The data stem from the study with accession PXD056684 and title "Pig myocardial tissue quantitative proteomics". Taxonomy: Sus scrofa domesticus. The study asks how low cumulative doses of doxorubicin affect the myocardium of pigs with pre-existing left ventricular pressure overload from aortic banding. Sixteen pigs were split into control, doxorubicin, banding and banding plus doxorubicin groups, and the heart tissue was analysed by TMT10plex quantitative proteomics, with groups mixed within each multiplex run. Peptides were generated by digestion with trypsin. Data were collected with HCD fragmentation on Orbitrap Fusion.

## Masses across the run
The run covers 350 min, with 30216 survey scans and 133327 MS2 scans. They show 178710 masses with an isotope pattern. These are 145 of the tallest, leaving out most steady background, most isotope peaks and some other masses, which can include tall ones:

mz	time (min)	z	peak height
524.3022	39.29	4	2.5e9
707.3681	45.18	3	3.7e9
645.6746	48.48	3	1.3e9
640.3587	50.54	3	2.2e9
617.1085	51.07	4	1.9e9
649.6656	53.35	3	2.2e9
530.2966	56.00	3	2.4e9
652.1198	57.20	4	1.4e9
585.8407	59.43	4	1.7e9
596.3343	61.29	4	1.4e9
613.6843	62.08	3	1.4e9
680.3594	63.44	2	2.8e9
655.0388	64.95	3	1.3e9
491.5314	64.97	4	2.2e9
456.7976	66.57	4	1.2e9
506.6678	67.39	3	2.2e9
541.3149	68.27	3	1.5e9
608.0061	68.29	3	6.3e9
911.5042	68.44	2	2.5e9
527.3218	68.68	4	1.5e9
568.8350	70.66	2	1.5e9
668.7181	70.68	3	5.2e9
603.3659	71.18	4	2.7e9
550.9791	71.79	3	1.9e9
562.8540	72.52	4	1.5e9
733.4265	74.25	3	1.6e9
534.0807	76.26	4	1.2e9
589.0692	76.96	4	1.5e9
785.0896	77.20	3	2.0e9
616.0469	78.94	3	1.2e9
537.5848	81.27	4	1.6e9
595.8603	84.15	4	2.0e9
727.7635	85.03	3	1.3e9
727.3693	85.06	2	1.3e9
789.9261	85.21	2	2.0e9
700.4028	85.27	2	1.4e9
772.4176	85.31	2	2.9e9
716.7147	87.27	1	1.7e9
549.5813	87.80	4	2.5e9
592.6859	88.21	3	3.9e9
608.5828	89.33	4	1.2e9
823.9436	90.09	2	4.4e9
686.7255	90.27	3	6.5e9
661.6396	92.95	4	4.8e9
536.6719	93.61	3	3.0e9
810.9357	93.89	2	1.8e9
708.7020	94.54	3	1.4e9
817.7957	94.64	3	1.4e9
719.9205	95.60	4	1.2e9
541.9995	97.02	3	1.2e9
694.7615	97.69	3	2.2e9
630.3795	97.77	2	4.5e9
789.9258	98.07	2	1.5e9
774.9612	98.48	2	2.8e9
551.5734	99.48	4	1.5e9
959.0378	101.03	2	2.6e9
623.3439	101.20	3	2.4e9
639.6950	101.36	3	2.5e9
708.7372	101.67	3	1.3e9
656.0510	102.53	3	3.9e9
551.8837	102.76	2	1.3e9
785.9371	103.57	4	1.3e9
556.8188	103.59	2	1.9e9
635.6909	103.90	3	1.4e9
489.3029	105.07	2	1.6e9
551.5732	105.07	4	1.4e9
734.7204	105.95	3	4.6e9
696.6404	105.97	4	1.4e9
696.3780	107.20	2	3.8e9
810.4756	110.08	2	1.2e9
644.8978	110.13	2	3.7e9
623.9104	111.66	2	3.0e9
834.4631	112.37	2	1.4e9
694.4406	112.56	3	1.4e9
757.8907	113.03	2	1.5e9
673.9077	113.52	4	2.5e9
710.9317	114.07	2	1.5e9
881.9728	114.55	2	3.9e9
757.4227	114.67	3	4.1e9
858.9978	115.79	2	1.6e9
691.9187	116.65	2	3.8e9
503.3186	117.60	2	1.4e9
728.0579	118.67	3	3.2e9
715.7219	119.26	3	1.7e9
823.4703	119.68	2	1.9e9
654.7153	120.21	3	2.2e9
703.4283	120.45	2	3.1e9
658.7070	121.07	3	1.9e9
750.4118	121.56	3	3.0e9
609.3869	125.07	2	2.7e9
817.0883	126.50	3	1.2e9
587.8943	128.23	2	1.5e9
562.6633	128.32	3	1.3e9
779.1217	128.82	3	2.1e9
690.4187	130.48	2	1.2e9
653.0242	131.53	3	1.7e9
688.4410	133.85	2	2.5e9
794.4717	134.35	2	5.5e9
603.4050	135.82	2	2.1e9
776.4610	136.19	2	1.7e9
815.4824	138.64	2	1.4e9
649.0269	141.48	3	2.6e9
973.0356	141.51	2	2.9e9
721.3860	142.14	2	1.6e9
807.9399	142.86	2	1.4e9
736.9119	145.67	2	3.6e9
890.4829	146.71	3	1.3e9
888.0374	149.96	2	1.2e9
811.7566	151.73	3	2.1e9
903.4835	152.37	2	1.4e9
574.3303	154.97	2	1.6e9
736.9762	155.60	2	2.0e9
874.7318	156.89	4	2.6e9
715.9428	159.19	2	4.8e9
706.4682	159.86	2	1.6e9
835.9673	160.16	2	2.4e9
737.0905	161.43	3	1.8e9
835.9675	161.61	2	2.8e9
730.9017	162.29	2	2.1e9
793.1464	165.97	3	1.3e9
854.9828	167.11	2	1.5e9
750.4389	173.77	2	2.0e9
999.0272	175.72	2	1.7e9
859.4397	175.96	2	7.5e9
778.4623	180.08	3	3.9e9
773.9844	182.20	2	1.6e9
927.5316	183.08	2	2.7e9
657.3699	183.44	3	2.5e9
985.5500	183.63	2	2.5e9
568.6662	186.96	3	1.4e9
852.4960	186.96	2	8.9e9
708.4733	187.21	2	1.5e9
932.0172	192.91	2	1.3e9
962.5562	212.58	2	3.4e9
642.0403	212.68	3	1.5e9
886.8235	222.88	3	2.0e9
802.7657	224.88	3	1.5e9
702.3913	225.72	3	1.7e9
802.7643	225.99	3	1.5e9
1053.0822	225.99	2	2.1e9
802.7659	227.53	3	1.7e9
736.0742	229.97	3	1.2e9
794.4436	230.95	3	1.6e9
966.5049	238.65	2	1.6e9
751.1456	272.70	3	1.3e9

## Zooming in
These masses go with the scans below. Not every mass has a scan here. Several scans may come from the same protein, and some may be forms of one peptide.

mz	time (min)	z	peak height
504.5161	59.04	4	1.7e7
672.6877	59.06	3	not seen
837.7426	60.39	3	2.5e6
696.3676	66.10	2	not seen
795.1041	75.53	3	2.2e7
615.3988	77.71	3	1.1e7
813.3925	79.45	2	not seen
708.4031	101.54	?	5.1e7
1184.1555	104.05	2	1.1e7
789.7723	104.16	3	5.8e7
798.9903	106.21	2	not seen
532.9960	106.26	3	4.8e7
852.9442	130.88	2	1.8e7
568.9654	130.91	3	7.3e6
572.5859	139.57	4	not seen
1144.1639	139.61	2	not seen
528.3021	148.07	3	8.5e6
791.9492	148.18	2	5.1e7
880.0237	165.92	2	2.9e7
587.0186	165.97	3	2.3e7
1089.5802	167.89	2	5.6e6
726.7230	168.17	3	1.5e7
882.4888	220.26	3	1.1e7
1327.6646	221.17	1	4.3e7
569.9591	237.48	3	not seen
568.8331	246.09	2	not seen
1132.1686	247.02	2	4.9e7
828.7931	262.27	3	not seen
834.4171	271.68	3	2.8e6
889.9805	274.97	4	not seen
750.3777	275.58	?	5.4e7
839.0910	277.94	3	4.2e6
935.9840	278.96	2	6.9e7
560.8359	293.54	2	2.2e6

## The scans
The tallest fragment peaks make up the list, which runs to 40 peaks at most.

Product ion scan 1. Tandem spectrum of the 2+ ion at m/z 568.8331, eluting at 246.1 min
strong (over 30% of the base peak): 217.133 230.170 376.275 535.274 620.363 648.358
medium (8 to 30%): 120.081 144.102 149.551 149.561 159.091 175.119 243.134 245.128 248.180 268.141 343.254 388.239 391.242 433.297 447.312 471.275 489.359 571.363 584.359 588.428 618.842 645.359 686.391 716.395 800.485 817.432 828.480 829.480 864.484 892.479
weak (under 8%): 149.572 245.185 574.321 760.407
Best match: (tmt)-SAM(ox)IPFIL
P(correct): 95%
Protein: Trans-2,3-enoyl-CoA reductase-like (TECRL, A0A8D1T8H0)
Ion assignments:
y2 245.185
b2 388.239
b3 535.274
b4 648.358
b6 892.479
b3-CH4SO 471.275
b4-CH4SO 584.359
b6-CH4SO 828.480
a4 620.363
a6 864.484
imm F 120.081
whole tag 230.170

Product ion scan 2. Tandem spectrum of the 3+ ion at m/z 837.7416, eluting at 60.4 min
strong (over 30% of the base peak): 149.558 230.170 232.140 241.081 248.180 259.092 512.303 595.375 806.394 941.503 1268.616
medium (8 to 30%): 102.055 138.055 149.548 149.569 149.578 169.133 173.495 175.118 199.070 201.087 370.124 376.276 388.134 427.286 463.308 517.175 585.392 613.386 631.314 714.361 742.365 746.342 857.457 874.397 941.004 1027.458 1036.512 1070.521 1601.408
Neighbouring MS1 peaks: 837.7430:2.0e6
Best match: (ac)-SEEENPASK(tmt)PTPVQDVQGDGR
P(correct): 99%
Protein: Platelet-activating factor acetylhydrolase IB subunit alpha1 (PAFAH1B3, F1RGI2)
Ion assignments:
y1 175.118
y2 232.140
y6 631.314
y7 746.342
y8 874.397
y10 1070.521
y12 1268.616
y16²⁺ 941.004
b2 259.092
b3 388.134
b4 517.175
b2-H2O 241.081
b3-H2O 370.124
a1 102.055
int(PASK(tmt)) 613.386
whole tag 230.170
y16²⁺ M+1 941.503

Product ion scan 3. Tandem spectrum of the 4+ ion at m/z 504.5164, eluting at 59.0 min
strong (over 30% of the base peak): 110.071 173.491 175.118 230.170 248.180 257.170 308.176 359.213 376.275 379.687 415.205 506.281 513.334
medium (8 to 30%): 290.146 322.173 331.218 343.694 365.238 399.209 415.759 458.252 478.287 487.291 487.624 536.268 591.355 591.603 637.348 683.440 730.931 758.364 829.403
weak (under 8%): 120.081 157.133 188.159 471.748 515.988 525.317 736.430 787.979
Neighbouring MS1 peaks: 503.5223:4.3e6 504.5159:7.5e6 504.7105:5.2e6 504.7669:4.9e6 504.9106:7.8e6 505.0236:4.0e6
Best match: (tmt)-EFHDAIEC(cam)TGIHK(tmt)
P(correct): 99%
Protein: Orosomucoid 1 (ORM1, A0A8D1M5U1)
Ion assignments:
y1 376.275
y2 513.334
y2²⁺ 257.170
y4 683.440
b1 359.213
b2 506.281
b3²⁺ 322.173
b4 758.364
b4²⁺ 379.687
b5 829.403
b5²⁺ 415.205
b6²⁺ 471.748
b7²⁺ 536.268
a1 331.218
a2 478.287
imm H 110.071
imm F 120.081
whole tag 230.170

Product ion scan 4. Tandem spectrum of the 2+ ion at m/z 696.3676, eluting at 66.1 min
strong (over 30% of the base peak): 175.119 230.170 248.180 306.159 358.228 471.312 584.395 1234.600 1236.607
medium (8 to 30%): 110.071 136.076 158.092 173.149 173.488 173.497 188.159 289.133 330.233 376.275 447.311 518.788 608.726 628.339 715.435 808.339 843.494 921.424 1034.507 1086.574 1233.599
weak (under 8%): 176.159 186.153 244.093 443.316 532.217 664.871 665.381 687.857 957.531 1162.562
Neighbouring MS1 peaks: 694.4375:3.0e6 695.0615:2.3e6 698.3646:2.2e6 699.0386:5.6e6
Best match: (tmt)-QLIMQNEMR
P(correct): 99%
Protein: Plasminogen receptor with a C-terminal lysine (PLGRKT, A0A8D0JQ42)
Ion assignments:
y1 175.119
y2 306.159
y6 808.339
y7 921.424
y8 1034.507
b1 358.228
b2 471.312
b3 584.395
b4 715.435
b5 843.494
b6 957.531
b7 1086.574
y1-NH3 158.092
y2-NH3 289.133
y4-NH3 532.217
a1 330.233
a2 443.316
p-NH3²⁺ 687.857
int(NE) 244.093
whole tag 230.170

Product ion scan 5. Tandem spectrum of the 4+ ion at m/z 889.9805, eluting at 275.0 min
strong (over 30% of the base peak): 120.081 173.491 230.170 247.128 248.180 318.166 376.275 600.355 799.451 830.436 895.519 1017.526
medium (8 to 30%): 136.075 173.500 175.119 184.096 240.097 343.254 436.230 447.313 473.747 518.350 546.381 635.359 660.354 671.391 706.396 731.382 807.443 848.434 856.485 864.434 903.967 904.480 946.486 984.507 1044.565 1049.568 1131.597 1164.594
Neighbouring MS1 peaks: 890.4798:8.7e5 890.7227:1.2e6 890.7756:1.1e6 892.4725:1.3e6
Best match: no confident match

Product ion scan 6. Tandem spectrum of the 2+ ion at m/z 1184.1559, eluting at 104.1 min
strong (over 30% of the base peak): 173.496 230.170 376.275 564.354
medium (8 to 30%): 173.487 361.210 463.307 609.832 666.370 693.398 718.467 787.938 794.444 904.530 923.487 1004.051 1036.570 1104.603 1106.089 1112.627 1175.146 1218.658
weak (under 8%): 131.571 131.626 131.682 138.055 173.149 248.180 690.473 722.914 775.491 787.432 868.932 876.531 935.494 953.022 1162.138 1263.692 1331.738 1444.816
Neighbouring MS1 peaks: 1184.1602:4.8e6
Best match: (tmt)-MK(tmt)GEAENILETETSK(tmt)
P(correct): 99%
Protein: Plasminogen receptor with a C-terminal lysine (PLGRKT, A0A8D0JQ42)
Ion assignments:
y1 376.275
y2 463.307
y3 564.354
y4 693.398
y5 794.444
y6 923.487
y7 1036.570
y9 1263.692
y14²⁺ 1004.051
b1 361.210
b2 718.467
b3 775.491
b4 904.530
b6 1104.603
b7 1218.658
b7²⁺ 609.832
b8 1331.738
b8²⁺ 666.370
b9 1444.816
b9²⁺ 722.914
b10²⁺ 787.432
a2 690.473
a4 876.531
p-H2O²⁺ 1175.146
whole tag 230.170
b10²⁺ M+1 787.938

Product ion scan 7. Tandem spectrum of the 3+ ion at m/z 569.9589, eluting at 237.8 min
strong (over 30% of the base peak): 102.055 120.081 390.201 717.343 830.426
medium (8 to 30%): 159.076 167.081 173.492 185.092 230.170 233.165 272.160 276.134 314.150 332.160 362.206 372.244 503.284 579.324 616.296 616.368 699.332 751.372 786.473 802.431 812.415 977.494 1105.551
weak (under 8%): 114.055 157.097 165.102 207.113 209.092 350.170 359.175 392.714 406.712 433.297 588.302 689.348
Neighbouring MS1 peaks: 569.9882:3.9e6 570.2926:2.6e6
Best match: (tmt)-M(ox)SRQFSSRSGYR isolated at M+1
P(correct): 25%
Also possible: other (confidence 75%)
Protein: Keratin, type II cytoskeletal 1 (KRT1, P04264, Homo sapiens) (or a close relative), a common contaminant, if the peptide is right
Ion assignments:
y7 812.415
y7²⁺ 406.712
imm F 120.081
whole tag 230.170

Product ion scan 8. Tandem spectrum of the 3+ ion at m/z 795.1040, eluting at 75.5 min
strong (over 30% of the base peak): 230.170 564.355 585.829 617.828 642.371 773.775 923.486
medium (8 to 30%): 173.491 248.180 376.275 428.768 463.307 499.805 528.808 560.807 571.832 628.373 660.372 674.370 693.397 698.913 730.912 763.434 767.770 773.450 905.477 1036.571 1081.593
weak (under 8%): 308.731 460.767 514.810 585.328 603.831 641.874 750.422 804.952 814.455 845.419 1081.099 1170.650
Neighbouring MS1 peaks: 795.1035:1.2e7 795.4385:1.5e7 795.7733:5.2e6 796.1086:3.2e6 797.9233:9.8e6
Compared with scan 6, this peptide measures about 15.99 Da heavier. Recurring here: scan 6's y1, y2, y3, y4, y6 and y7. Shifted by that mass, divided by the ion's charge: scan 6's b7²⁺ to 617.828, b8²⁺ to 674.370, b9²⁺ to 730.912.
Best match: (tmt)-M(ox)K(tmt)GEAENILETETSK(tmt)
P(correct): 99%
Protein: Plasminogen receptor with a C-terminal lysine (PLGRKT, A0A8D0JQ42)
Ion assignments:
y1 376.275
y2 463.307
y3 564.355
y4 693.397
y6 923.486
y7 1036.571
b4²⁺ 460.767
b6²⁺ 560.807
b7²⁺ 617.828
b8²⁺ 674.370
b9²⁺ 730.912
y6-H2O 905.477
b7-CH4SO 1170.650
p-CH4SO³⁺ 773.775
whole tag 230.170

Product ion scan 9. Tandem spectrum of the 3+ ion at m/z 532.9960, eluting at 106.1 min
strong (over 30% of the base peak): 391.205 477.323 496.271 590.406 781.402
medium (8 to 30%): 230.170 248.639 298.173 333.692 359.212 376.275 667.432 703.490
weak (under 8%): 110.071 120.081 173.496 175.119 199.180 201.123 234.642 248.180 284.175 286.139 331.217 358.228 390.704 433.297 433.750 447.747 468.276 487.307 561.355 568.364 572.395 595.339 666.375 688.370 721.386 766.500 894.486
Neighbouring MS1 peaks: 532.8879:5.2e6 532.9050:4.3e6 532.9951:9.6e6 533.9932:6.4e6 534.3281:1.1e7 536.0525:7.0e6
Best match: (tmt)-EHVADLLLTK(tmt)
P(correct): 99%
Protein: Orosomucoid 1 (ORM1, A0A8D1M5U1)
Ion assignments:
y1 376.275
y2 477.323
y3 590.406
y4 703.490
b1 359.212
b2 496.271
b2²⁺ 248.639
b3 595.339
b3²⁺ 298.173
b4 666.375
b4²⁺ 333.692
b5 781.402
b5²⁺ 391.205
b6 894.486
b6²⁺ 447.747
y3-H2O 572.395
a1 331.217
a2 468.276
int(VAD) 286.139
imm H 110.071
whole tag 230.170

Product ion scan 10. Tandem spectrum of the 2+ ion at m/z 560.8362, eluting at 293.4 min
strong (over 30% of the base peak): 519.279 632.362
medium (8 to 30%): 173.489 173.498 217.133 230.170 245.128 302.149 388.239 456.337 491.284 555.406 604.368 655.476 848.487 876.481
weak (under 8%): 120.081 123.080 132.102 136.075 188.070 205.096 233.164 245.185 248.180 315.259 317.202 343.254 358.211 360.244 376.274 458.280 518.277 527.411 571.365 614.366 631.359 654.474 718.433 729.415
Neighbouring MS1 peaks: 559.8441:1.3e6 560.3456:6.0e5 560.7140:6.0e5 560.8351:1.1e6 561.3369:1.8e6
Against scan 1, the neutral mass is about 15.99 Da lighter. Shared peaks include that scan's b2 and y2. Shifted by that mass: scan 1's b3 to 519.279, b4 to 632.362, b6 to 876.481.
Best match: (tmt)-SAMIPFIL
P(correct): 99%
Protein: Trans-2,3-enoyl-CoA reductase-like (TECRL, A0A8D1T8H0)
Ion assignments:
y1 132.102
y2 245.185
b1 317.202
b2 388.239
b3 519.279
b4 632.362
b5 729.415
b6 876.481
a2 360.244
a3 491.284
a4 604.368
a6 848.487
int(PF-CO) 217.133
int(PF) 245.128
int(IPF) 358.211
imm F 120.081
whole tag 230.170

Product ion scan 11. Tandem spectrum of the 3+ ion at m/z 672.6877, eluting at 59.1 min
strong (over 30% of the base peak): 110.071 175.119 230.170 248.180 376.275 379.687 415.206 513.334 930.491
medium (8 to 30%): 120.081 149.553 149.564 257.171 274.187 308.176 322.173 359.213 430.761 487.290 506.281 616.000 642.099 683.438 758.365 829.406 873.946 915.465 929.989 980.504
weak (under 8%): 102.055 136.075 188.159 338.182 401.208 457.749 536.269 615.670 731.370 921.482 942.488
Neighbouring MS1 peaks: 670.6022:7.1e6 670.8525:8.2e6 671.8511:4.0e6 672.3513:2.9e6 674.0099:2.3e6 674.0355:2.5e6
Best match: (tmt)-EFHDAIEC(cam)TGIHK(tmt) isolated at M+1
P(correct): 99%
Protein: Orosomucoid 1 (ORM1, A0A8D1M5U1)
Ion assignments:
y1 376.275
y2 513.334
y2²⁺ 257.171
y4 683.438
b1 359.213
b2 506.281
b3²⁺ 322.173
b4 758.365
b4²⁺ 379.687
b5 829.406
b5²⁺ 415.206
b6 942.488
b7²⁺ 536.269
imm E 102.055
imm H 110.071
imm F 120.081
whole tag 230.170

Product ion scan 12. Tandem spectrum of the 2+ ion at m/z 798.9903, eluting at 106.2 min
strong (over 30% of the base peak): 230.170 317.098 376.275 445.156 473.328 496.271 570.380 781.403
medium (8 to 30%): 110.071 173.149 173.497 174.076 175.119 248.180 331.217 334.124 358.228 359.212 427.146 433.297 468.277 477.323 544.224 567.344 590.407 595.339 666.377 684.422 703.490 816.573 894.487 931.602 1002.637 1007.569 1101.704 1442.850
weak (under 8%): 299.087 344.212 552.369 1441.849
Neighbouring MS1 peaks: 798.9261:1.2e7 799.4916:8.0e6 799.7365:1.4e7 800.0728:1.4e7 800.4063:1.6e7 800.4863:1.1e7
The same neutral mass as scan 9, in a different charge state and at about the same time. Recurring here: that scan's b3, b4, b5, b6, y1, y2, y3 and y4.
Best match: (tmt)-EHVADLLLTK(tmt)
P(correct): 99%
Protein: Orosomucoid 1 (ORM1, A0A8D1M5U1)
Ion assignments:
y1 376.275
y2 477.323
y3 590.407
y4 703.490
y5 816.573
y6 931.602
y7 1002.637
y8 1101.704
b1 359.212
b2 496.271
b3 595.339
b4 666.377
b5 781.403
b6 894.487
b7 1007.569
a1 331.217
a2 468.277
a3 567.344
imm H 110.071
whole tag 230.170

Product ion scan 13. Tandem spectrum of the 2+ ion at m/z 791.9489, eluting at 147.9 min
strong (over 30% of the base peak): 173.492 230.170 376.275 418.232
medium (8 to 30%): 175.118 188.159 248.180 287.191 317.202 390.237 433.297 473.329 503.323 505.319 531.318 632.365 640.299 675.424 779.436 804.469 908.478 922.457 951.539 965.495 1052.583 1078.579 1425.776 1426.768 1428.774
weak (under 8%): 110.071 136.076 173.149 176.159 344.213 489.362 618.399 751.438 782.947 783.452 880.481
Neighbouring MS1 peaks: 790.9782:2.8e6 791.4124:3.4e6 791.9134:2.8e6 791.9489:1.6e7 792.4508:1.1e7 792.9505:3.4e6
Best match: (tmt)-GMITFEGLEK(tmt)
P(correct): 99%
Protein: Plasminogen receptor with a C-terminal lysine (PLGRKT, A0A8D0JQ42)
Ion assignments:
y1 376.275
y2 505.319
y3 618.399
y4 675.424
y5 804.469
y6 951.539
y7 1052.583
b1 287.191
b2 418.232
b3 531.318
b4 632.365
b5 779.436
b6 908.478
b7 965.495
b8 1078.579
a2 390.237
a3 503.323
a5 751.438
a6 880.481
p-H2O²⁺ 782.947
whole tag 230.170
p-H2O²⁺ M+1 783.452

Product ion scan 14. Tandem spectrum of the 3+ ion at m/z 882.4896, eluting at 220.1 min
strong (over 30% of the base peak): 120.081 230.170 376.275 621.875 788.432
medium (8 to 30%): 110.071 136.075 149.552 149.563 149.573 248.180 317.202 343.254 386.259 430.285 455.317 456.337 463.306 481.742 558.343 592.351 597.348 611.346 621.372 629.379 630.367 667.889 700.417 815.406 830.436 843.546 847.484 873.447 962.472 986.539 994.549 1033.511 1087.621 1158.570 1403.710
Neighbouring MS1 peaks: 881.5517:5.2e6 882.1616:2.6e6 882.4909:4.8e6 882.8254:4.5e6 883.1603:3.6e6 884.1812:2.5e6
Best match: (tmt)-SIQAAFFFFDPK(tmt)PAEDK(tmt)
P(correct): 99%
Protein: Orosomucoid 1 (ORM1, A0A8D1M5U1)
Ion assignments:
y1 376.275
y5 788.432
y7²⁺ 621.875
b1 317.202
b2 430.285
b3 558.343
b4 629.379
b5 700.417
b6 847.484
b7 994.549
b10 1403.710
int(PK(tmt)) 455.317
imm F 120.081
whole tag 230.170

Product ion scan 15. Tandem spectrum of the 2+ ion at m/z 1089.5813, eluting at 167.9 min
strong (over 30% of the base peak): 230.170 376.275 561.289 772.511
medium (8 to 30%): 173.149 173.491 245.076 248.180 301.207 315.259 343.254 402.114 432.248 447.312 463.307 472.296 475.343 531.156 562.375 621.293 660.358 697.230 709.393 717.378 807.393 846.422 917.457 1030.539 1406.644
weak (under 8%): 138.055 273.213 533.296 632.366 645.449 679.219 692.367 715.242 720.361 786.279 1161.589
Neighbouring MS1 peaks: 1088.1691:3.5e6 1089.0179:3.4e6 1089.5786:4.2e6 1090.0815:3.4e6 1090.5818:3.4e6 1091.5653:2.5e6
Best match: (tmt)-AMEVGEALC(cam)TDPLVSK(tmt)
P(correct): 99%
Protein: Succinate-semialdehyde dehydrogenase (A0A8D1H8T6)
Ion assignments:
y1 376.275
y2 463.307
y3 562.375
y5 772.511
b1 301.207
b2 432.248
b3 561.289
b4 660.358
b5 717.378
b6 846.422
b7 917.457
b8 1030.539
b11 1406.644
a1 273.213
a3 533.296
a4 632.366
whole tag 230.170

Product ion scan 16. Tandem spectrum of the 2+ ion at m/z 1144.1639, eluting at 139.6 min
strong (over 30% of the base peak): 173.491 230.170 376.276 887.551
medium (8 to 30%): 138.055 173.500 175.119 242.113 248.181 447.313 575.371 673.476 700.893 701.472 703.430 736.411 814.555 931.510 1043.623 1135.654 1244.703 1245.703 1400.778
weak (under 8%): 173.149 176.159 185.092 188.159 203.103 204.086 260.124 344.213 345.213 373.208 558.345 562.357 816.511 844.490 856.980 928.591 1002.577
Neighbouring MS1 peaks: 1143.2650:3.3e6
Best match: (tmt)-NK(tmt)LNDLEDALQQAK(tmt)
P(correct): 99%
Protein: Keratin, type II cytoskeletal 1 (KRT1, P04264, Homo sapiens) (or a close relative), a common contaminant
Ion assignments:
y1 376.276
y2 447.313
y3 575.371
y4 703.430
y5 816.511
y6 887.551
y7 1002.577
y9 1244.703
b1 344.213
b2 701.472
b3 814.555
b4 928.591
b5 1043.623
b8 1400.778
b8²⁺ 700.893
b9²⁺ 736.411
b11²⁺ 856.980
y3-NH3 558.345
a2 673.476
p-NH3²⁺ 1135.654
whole tag 230.170
y9 M+1 1245.703

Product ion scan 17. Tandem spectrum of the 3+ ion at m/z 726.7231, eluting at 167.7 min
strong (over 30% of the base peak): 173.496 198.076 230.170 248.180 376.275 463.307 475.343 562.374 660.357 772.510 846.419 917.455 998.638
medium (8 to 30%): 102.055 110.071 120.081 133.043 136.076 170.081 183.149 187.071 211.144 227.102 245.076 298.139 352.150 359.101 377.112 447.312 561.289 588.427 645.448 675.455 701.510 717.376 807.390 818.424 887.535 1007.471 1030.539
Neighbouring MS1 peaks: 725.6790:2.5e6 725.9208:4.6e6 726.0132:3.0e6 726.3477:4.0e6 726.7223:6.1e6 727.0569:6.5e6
The same neutral mass as scan 15, at another charge and at about the same time. Recurring here: scan 15's b5, b6, b7, b8, y1, y2, y3 and y5.
Best match: (tmt)-AMEVGEALC(cam)TDPLVSK(tmt)
P(correct): 99%
Protein: Succinate-semialdehyde dehydrogenase (A0A8D1H8T6)
Ion assignments:
y1 376.275
y2 463.307
y3 562.374
y4 675.455
y5 772.510
y6 887.535
b3 561.289
b4 660.357
b5 717.376
b6 846.419
b7 917.455
b8 1030.539
a6 818.424
int(PL-CO) 183.149
int(GE) 187.071
int(PL) 211.144
int(C(cam)TD-H2O) 359.101
int(C(cam)TD) 377.112
imm E 102.055
imm C(cam) 133.043
whole tag 230.170

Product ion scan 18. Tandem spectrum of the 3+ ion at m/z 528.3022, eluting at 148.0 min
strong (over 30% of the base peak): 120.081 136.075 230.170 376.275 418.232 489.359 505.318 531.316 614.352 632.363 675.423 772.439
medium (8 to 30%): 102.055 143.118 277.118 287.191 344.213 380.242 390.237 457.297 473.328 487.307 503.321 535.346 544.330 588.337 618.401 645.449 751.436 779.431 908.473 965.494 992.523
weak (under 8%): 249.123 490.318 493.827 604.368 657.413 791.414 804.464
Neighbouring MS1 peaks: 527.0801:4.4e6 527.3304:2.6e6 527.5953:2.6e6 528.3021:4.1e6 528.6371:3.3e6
The same neutral mass as scan 13, at another charge and at about the same time. Recurring here: that scan's b5, b6, b7, y1, y2, y3, y4 and y5.
Best match: (tmt)-GMITFEGLEK(tmt)
P(correct): 99%
Protein: Plasminogen receptor with a C-terminal lysine (PLGRKT, A0A8D0JQ42)
Ion assignments:
y1 376.275
y2 505.318
y3 618.401
y4 675.423
y5 804.464
b1 287.191
b2 418.232
b3 531.316
b4 632.363
b5 779.431
b6 908.473
b7 965.494
y2-H2O 487.307
y4-H2O 657.413
b4-H2O 614.352
a2 390.237
a3 503.321
a4 604.368
a5 751.436
int(TF) 249.123
int(FE) 277.118
imm E 102.055
imm F 120.081
whole tag 230.170
Likely co-fragmented peptide: (tmt)-NLSLDYGVLK(tmt) (3+, m/z 527.32): b2 457.297, y2 489.359, b3 544.330, y4 645.449, b5 772.439, b7 992.523

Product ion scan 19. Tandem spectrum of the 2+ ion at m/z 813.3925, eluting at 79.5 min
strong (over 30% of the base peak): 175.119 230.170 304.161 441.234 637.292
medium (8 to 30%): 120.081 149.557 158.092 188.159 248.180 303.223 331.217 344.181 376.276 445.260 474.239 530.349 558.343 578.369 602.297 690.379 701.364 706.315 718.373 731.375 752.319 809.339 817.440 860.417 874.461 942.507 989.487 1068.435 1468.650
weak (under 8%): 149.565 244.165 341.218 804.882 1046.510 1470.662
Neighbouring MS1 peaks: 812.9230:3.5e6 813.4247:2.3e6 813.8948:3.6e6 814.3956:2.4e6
Best match: (tmt)-TNLC(cam)VGN(deam)GFEER
P(correct): 99%
Protein: Succinate-semialdehyde dehydrogenase (A0A8D1H8T6)
Ion assignments:
y1 175.119
y2 304.161
y5 637.292
y6 752.319
y7 809.339
y9 1068.435
b1 331.217
b2 445.260
b3 558.343
b4 718.373
b5 817.440
b6 874.461
b7 989.487
b8 1046.510
y1-NH3 158.092
a1 303.223
a3 530.349
a4 690.379
p-NH3²⁺ 804.882
imm F 120.081
whole tag 230.170

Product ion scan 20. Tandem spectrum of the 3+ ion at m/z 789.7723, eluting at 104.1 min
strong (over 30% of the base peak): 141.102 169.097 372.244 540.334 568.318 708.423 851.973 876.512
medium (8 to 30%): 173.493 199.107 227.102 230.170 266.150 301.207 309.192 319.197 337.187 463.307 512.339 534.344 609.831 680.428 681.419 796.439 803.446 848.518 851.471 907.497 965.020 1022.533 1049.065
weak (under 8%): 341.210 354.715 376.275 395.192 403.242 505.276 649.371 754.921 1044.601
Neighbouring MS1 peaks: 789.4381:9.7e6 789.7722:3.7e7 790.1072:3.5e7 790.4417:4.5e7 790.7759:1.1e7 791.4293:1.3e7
Same neutral mass as scan 6, at another charge and at about the same time. The peaks in common include scan 6's b7²⁺, y1 and y2.
Best match: (tmt)-MK(tmt)GEAENILETETSK(tmt)
P(correct): 60%
Also possible: other (confidence 40%)
Protein: Plasminogen receptor with a C-terminal lysine (PLGRKT, A0A8D0JQ42), if the peptide is right
Ion assignments:
y1 376.275
y2 463.307
b7²⁺ 609.831
whole tag 230.170

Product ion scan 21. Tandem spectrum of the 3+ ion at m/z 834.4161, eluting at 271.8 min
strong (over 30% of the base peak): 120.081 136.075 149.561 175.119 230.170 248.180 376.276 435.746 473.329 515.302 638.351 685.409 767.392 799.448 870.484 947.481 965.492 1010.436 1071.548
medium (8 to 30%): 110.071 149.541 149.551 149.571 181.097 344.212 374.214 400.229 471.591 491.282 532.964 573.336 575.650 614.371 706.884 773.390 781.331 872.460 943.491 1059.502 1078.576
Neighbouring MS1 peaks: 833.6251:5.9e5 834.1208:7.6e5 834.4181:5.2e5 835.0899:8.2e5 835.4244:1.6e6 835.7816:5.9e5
Best match: (tmt)-NFFEPTLLSNVTQDMLC(cam)SR
P(correct): 99%
Protein: a variant or close relative of Succinate-semialdehyde dehydrogenase (A0A8D1H8T6)
Ion assignments:
y1 175.119
y6 781.331
y8 1010.436
b1 344.212
b2 491.282
b3 638.351
b4 767.392
b6 965.492
b7 1078.576
b6-H2O 947.481
imm F 120.081
whole tag 230.170

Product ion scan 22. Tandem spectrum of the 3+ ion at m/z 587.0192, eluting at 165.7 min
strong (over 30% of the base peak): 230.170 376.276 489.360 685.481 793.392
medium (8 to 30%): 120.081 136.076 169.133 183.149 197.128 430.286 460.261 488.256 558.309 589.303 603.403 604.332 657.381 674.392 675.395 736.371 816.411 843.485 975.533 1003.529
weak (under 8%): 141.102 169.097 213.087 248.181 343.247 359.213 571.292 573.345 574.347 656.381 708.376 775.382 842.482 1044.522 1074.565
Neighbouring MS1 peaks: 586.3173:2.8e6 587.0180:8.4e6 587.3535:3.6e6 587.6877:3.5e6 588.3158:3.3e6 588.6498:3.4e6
Best match: (tmt)-EETFGPLAPVIK(tmt)
P(correct): 99%
Protein: Succinate-semialdehyde dehydrogenase (A0A8D1H8T6)
Ion assignments:
y1 376.276
y2 489.360
y4 685.481
y4²⁺ 343.247
b1 359.213
b2 488.256
b3 589.303
b4 736.371
b5 793.392
b7 1003.529
b8 1074.565
b3-H2O 571.292
b5-H2O 775.382
a2 460.261
a4 708.376
a7 975.533
int(AP-CO) 141.102
int(AP) 169.097
int(PV-CO) 169.133
int(PV) 197.128
imm F 120.081
whole tag 230.170

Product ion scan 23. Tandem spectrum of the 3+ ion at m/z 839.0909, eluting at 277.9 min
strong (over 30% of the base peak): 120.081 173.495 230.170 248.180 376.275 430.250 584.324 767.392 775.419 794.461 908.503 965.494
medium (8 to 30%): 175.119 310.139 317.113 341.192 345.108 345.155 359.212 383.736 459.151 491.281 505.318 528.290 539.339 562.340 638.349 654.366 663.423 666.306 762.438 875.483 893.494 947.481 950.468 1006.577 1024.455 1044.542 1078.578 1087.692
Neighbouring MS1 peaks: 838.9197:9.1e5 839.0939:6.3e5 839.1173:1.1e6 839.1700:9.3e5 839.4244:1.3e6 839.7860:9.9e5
Best match: (tmt)-NFFEPTLLSNVTQEMLC(cam)SR
P(correct): 90%
Protein: Succinate-semialdehyde dehydrogenase (A0A8D1H8T6)
Ion assignments:
y1 175.119
y5 666.306
y8 1024.455
b2 491.281
b3 638.349
b4 767.392
b6 965.494
b7 1078.578
b6-H2O 947.481
imm F 120.081
whole tag 230.170

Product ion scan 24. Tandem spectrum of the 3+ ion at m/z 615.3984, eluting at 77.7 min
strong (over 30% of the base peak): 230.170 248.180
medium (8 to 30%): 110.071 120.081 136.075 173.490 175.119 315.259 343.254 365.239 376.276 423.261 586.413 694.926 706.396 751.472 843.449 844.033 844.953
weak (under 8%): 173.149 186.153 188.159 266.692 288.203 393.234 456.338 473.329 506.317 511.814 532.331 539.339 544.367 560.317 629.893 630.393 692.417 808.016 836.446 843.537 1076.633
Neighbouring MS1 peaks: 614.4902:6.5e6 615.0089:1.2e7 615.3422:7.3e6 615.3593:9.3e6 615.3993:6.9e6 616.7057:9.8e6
Best match: (tmt)-IITAESGK(tmt)PLK(tmt)
P(correct): 99%
Protein: Succinate-semialdehyde dehydrogenase (A0A8D1H8T6)
Ion assignments:
y1 376.276
y3 586.413
y6²⁺ 544.367
y9²⁺ 694.926
y10²⁺ 751.472
b1 343.254
b2 456.338
b8²⁺ 629.893
a1 315.259
whole tag 230.170
b8²⁺ M+1 630.393

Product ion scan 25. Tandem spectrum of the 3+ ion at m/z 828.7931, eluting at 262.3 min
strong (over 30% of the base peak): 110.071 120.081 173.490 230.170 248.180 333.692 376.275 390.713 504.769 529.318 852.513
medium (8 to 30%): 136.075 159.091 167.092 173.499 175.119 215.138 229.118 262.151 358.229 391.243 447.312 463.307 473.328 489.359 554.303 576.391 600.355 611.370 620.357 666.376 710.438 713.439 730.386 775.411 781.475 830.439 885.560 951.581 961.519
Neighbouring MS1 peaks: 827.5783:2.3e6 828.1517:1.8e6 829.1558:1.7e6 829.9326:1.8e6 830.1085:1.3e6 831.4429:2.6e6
Best match: (tmt)-QPVGVAAVITPWNFPSAMITR
P(correct): 90%
Protein: Succinate-semialdehyde dehydrogenase (A0A8D1H8T6)
Ion assignments:
y1 175.119
y7 775.411
b1 358.229
b4 611.370
b5 710.438
b6 781.475
b7 852.513
b8 951.581
imm F 120.081
imm W 159.091
whole tag 230.170

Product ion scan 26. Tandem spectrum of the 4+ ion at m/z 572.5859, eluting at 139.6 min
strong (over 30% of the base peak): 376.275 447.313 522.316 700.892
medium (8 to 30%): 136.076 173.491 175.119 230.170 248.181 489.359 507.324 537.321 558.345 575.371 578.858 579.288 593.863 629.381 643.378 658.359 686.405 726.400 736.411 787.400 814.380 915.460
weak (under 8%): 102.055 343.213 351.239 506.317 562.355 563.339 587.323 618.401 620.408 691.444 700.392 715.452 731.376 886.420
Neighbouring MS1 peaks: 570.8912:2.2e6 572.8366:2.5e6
Same neutral mass as scan 16, at another charge and at about the same time. Shared peaks include that scan's b8²⁺, b9²⁺, y1, y2 and y3.
Best match: (tmt)-NK(tmt)LNDLEDALQQAK(tmt)
P(correct): 99%
Protein: Keratin, type II cytoskeletal 1 (KRT1, P04264, Homo sapiens) (or a close relative), a common contaminant
Ion assignments:
y1 376.275
y2 447.313
y3 575.371
b2²⁺ 351.239
b5²⁺ 522.316
b6²⁺ 578.858
b7²⁺ 643.378
b8²⁺ 700.892
b9²⁺ 736.411
y3-NH3 558.345
y4-NH3 686.405
imm E 102.055
whole tag 230.170

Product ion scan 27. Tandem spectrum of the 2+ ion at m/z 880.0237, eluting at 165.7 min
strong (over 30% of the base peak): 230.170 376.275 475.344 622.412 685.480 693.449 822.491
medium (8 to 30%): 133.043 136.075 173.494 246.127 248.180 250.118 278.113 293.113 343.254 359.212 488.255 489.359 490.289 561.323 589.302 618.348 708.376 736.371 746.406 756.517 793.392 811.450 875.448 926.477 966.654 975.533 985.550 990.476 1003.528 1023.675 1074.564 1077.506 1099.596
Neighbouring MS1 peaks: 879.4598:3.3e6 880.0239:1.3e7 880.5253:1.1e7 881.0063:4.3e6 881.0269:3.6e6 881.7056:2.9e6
Same neutral mass as scan 22, at another charge and at about the same time. The peaks in common include that scan's b3, b4, b5, b7, b8, y1, y2 and y4.
Best match: (tmt)-EETFGPLAPVIK(tmt)
P(correct): 99%
Protein: Succinate-semialdehyde dehydrogenase (A0A8D1H8T6)
Ion assignments:
y1 376.275
y2 489.359
y4 685.480
y5 756.517
y7 966.654
y8 1023.675
b1 359.212
b2 488.255
b3 589.302
b4 736.371
b5 793.392
b7 1003.528
b8 1074.564
a4 708.376
a7 975.533
whole tag 230.170

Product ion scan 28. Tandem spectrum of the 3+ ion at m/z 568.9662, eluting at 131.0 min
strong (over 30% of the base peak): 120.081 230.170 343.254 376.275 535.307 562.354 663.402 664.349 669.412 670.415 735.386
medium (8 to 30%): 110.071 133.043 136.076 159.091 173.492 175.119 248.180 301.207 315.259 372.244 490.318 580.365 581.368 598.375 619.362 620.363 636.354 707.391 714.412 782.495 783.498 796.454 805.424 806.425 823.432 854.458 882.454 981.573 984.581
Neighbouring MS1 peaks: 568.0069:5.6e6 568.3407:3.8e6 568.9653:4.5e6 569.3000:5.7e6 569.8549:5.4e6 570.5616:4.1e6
Best match: (tmt)-AAYEAFC(cam)TWK(tmt)
P(correct): 99%
Protein: Succinate-semialdehyde dehydrogenase (A0A8D1H8T6)
Ion assignments:
y1 376.275
y2 562.354
y3 663.402
y4 823.432
b1 301.207
b2 372.244
b3 535.307
b4 664.349
b5 735.386
b6 882.454
y4-H2O 805.424
a4 636.354
a5 707.391
a6 854.458
imm F 120.081
imm C(cam) 133.043
imm Y 136.076
imm W 159.091
whole tag 230.170

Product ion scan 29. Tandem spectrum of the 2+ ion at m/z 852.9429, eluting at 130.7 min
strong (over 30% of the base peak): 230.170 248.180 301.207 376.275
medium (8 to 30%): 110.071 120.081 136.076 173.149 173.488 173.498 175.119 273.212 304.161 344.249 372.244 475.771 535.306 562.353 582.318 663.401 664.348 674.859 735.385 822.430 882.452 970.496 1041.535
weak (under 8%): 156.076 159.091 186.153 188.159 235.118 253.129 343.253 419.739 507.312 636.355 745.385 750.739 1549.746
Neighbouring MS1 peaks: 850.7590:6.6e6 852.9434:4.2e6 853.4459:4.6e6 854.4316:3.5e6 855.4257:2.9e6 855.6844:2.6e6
Same neutral mass as scan 28, in a different charge state and at about the same time. Shared peaks include scan 28's b2, b3, b4, b5, b6, y1, y2 and y3.
Best match: (tmt)-AAYEAFC(cam)TWK(tmt)
P(correct): 99%
Protein: Succinate-semialdehyde dehydrogenase (A0A8D1H8T6)
Ion assignments:
y1 376.275
y2 562.353
y3 663.401
y5 970.496
y6 1041.535
b1 301.207
b2 372.244
b3 535.306
b4 664.348
b5 735.385
b6 882.452
a1 273.212
a2 344.249
a3 507.312
a4 636.355
imm F 120.081
imm Y 136.076
imm W 159.091
whole tag 230.170

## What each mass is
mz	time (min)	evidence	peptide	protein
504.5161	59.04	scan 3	(tmt)-EFHDAIEC(cam)TGIHK(tmt)	ORM1
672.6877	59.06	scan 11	(tmt)-EFHDAIEC(cam)TGIHK(tmt) isolated at M+1	ORM1
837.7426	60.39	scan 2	(ac)-SEEENPASK(tmt)PTPVQDVQGDGR	PAFAH1B3
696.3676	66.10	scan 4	(tmt)-QLIMQNEMR	PLGRKT
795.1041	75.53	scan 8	(tmt)-M(ox)K(tmt)GEAENILETETSK(tmt)	PLGRKT
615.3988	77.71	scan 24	(tmt)-IITAESGK(tmt)PLK(tmt)	Succinate-semialdehyde dehydrogenase (A0A8D1H8T6)
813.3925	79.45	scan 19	(tmt)-TNLC(cam)VGN(deam)GFEER	Succinate-semialdehyde dehydrogenase (A0A8D1H8T6)
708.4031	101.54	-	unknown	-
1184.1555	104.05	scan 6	(tmt)-MK(tmt)GEAENILETETSK(tmt)	PLGRKT
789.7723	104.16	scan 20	(tmt)-MK(tmt)GEAENILETETSK(tmt) (uncertain)	PLGRKT, if the peptide is right
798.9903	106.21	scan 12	(tmt)-EHVADLLLTK(tmt)	ORM1
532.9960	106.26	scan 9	(tmt)-EHVADLLLTK(tmt)	ORM1
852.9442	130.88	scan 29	(tmt)-AAYEAFC(cam)TWK(tmt)	Succinate-semialdehyde dehydrogenase (A0A8D1H8T6)
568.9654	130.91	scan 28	(tmt)-AAYEAFC(cam)TWK(tmt)	Succinate-semialdehyde dehydrogenase (A0A8D1H8T6)
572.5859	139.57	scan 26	(tmt)-NK(tmt)LNDLEDALQQAK(tmt)	KRT1 of Homo sapiens (or a close relative), a contaminant
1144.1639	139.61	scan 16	(tmt)-NK(tmt)LNDLEDALQQAK(tmt)	KRT1 of Homo sapiens (or a close relative), a contaminant
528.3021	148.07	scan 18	(tmt)-GMITFEGLEK(tmt)	PLGRKT
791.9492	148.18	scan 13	(tmt)-GMITFEGLEK(tmt)	PLGRKT
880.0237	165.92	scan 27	(tmt)-EETFGPLAPVIK(tmt)	Succinate-semialdehyde dehydrogenase (A0A8D1H8T6)
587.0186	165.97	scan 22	(tmt)-EETFGPLAPVIK(tmt)	Succinate-semialdehyde dehydrogenase (A0A8D1H8T6)
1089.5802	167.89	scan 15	(tmt)-AMEVGEALC(cam)TDPLVSK(tmt)	Succinate-semialdehyde dehydrogenase (A0A8D1H8T6)
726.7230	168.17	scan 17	(tmt)-AMEVGEALC(cam)TDPLVSK(tmt)	Succinate-semialdehyde dehydrogenase (A0A8D1H8T6)
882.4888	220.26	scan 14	(tmt)-SIQAAFFFFDPK(tmt)PAEDK(tmt)	ORM1
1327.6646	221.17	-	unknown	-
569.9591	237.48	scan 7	(tmt)-M(ox)SRQFSSRSGYR isolated at M+1 (only a guess)	KRT1 of Homo sapiens (or a close relative), a contaminant, if the peptide is right
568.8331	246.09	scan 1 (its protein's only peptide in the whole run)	(tmt)-SAM(ox)IPFIL	TECRL (rests on one peptide)
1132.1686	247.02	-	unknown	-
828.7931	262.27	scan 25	(tmt)-QPVGVAAVITPWNFPSAMITR	Succinate-semialdehyde dehydrogenase (A0A8D1H8T6)
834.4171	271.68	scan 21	(tmt)-NFFEPTLLSNVTQDMLC(cam)SR	a variant or close relative of Succinate-semialdehyde dehydrogenase (A0A8D1H8T6)
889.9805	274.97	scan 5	unknown	-
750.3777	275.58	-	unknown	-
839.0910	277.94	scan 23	(tmt)-NFFEPTLLSNVTQEMLC(cam)SR	Succinate-semialdehyde dehydrogenase (A0A8D1H8T6)
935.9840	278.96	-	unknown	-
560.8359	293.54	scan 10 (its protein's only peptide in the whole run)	(tmt)-SAMIPFIL	TECRL (rests on one peptide)

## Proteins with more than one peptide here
- Scans 3, 9, 11, 12 and 14: 3 peptides of Orosomucoid 1 (ORM1, A0A8D1M5U1). These scans cover residues 61-77, 114-123 and 158-170 of its 216 residues.
- Scans 4, 6, 8, 13 and 18: 3 peptides of Plasminogen receptor with a C-terminal lysine (PLGRKT, A0A8D0JQ42). These scans cover residues 70-78, 145-159 and 165-174 of its 186 residues. Scan 20 may belong here too.
- Scans 15, 17, 19, 21, 22, 23, 24, 25, 27, 28 and 29: 8 peptides of Succinate-semialdehyde dehydrogenase (A0A8D1H8T6) or of its close relatives.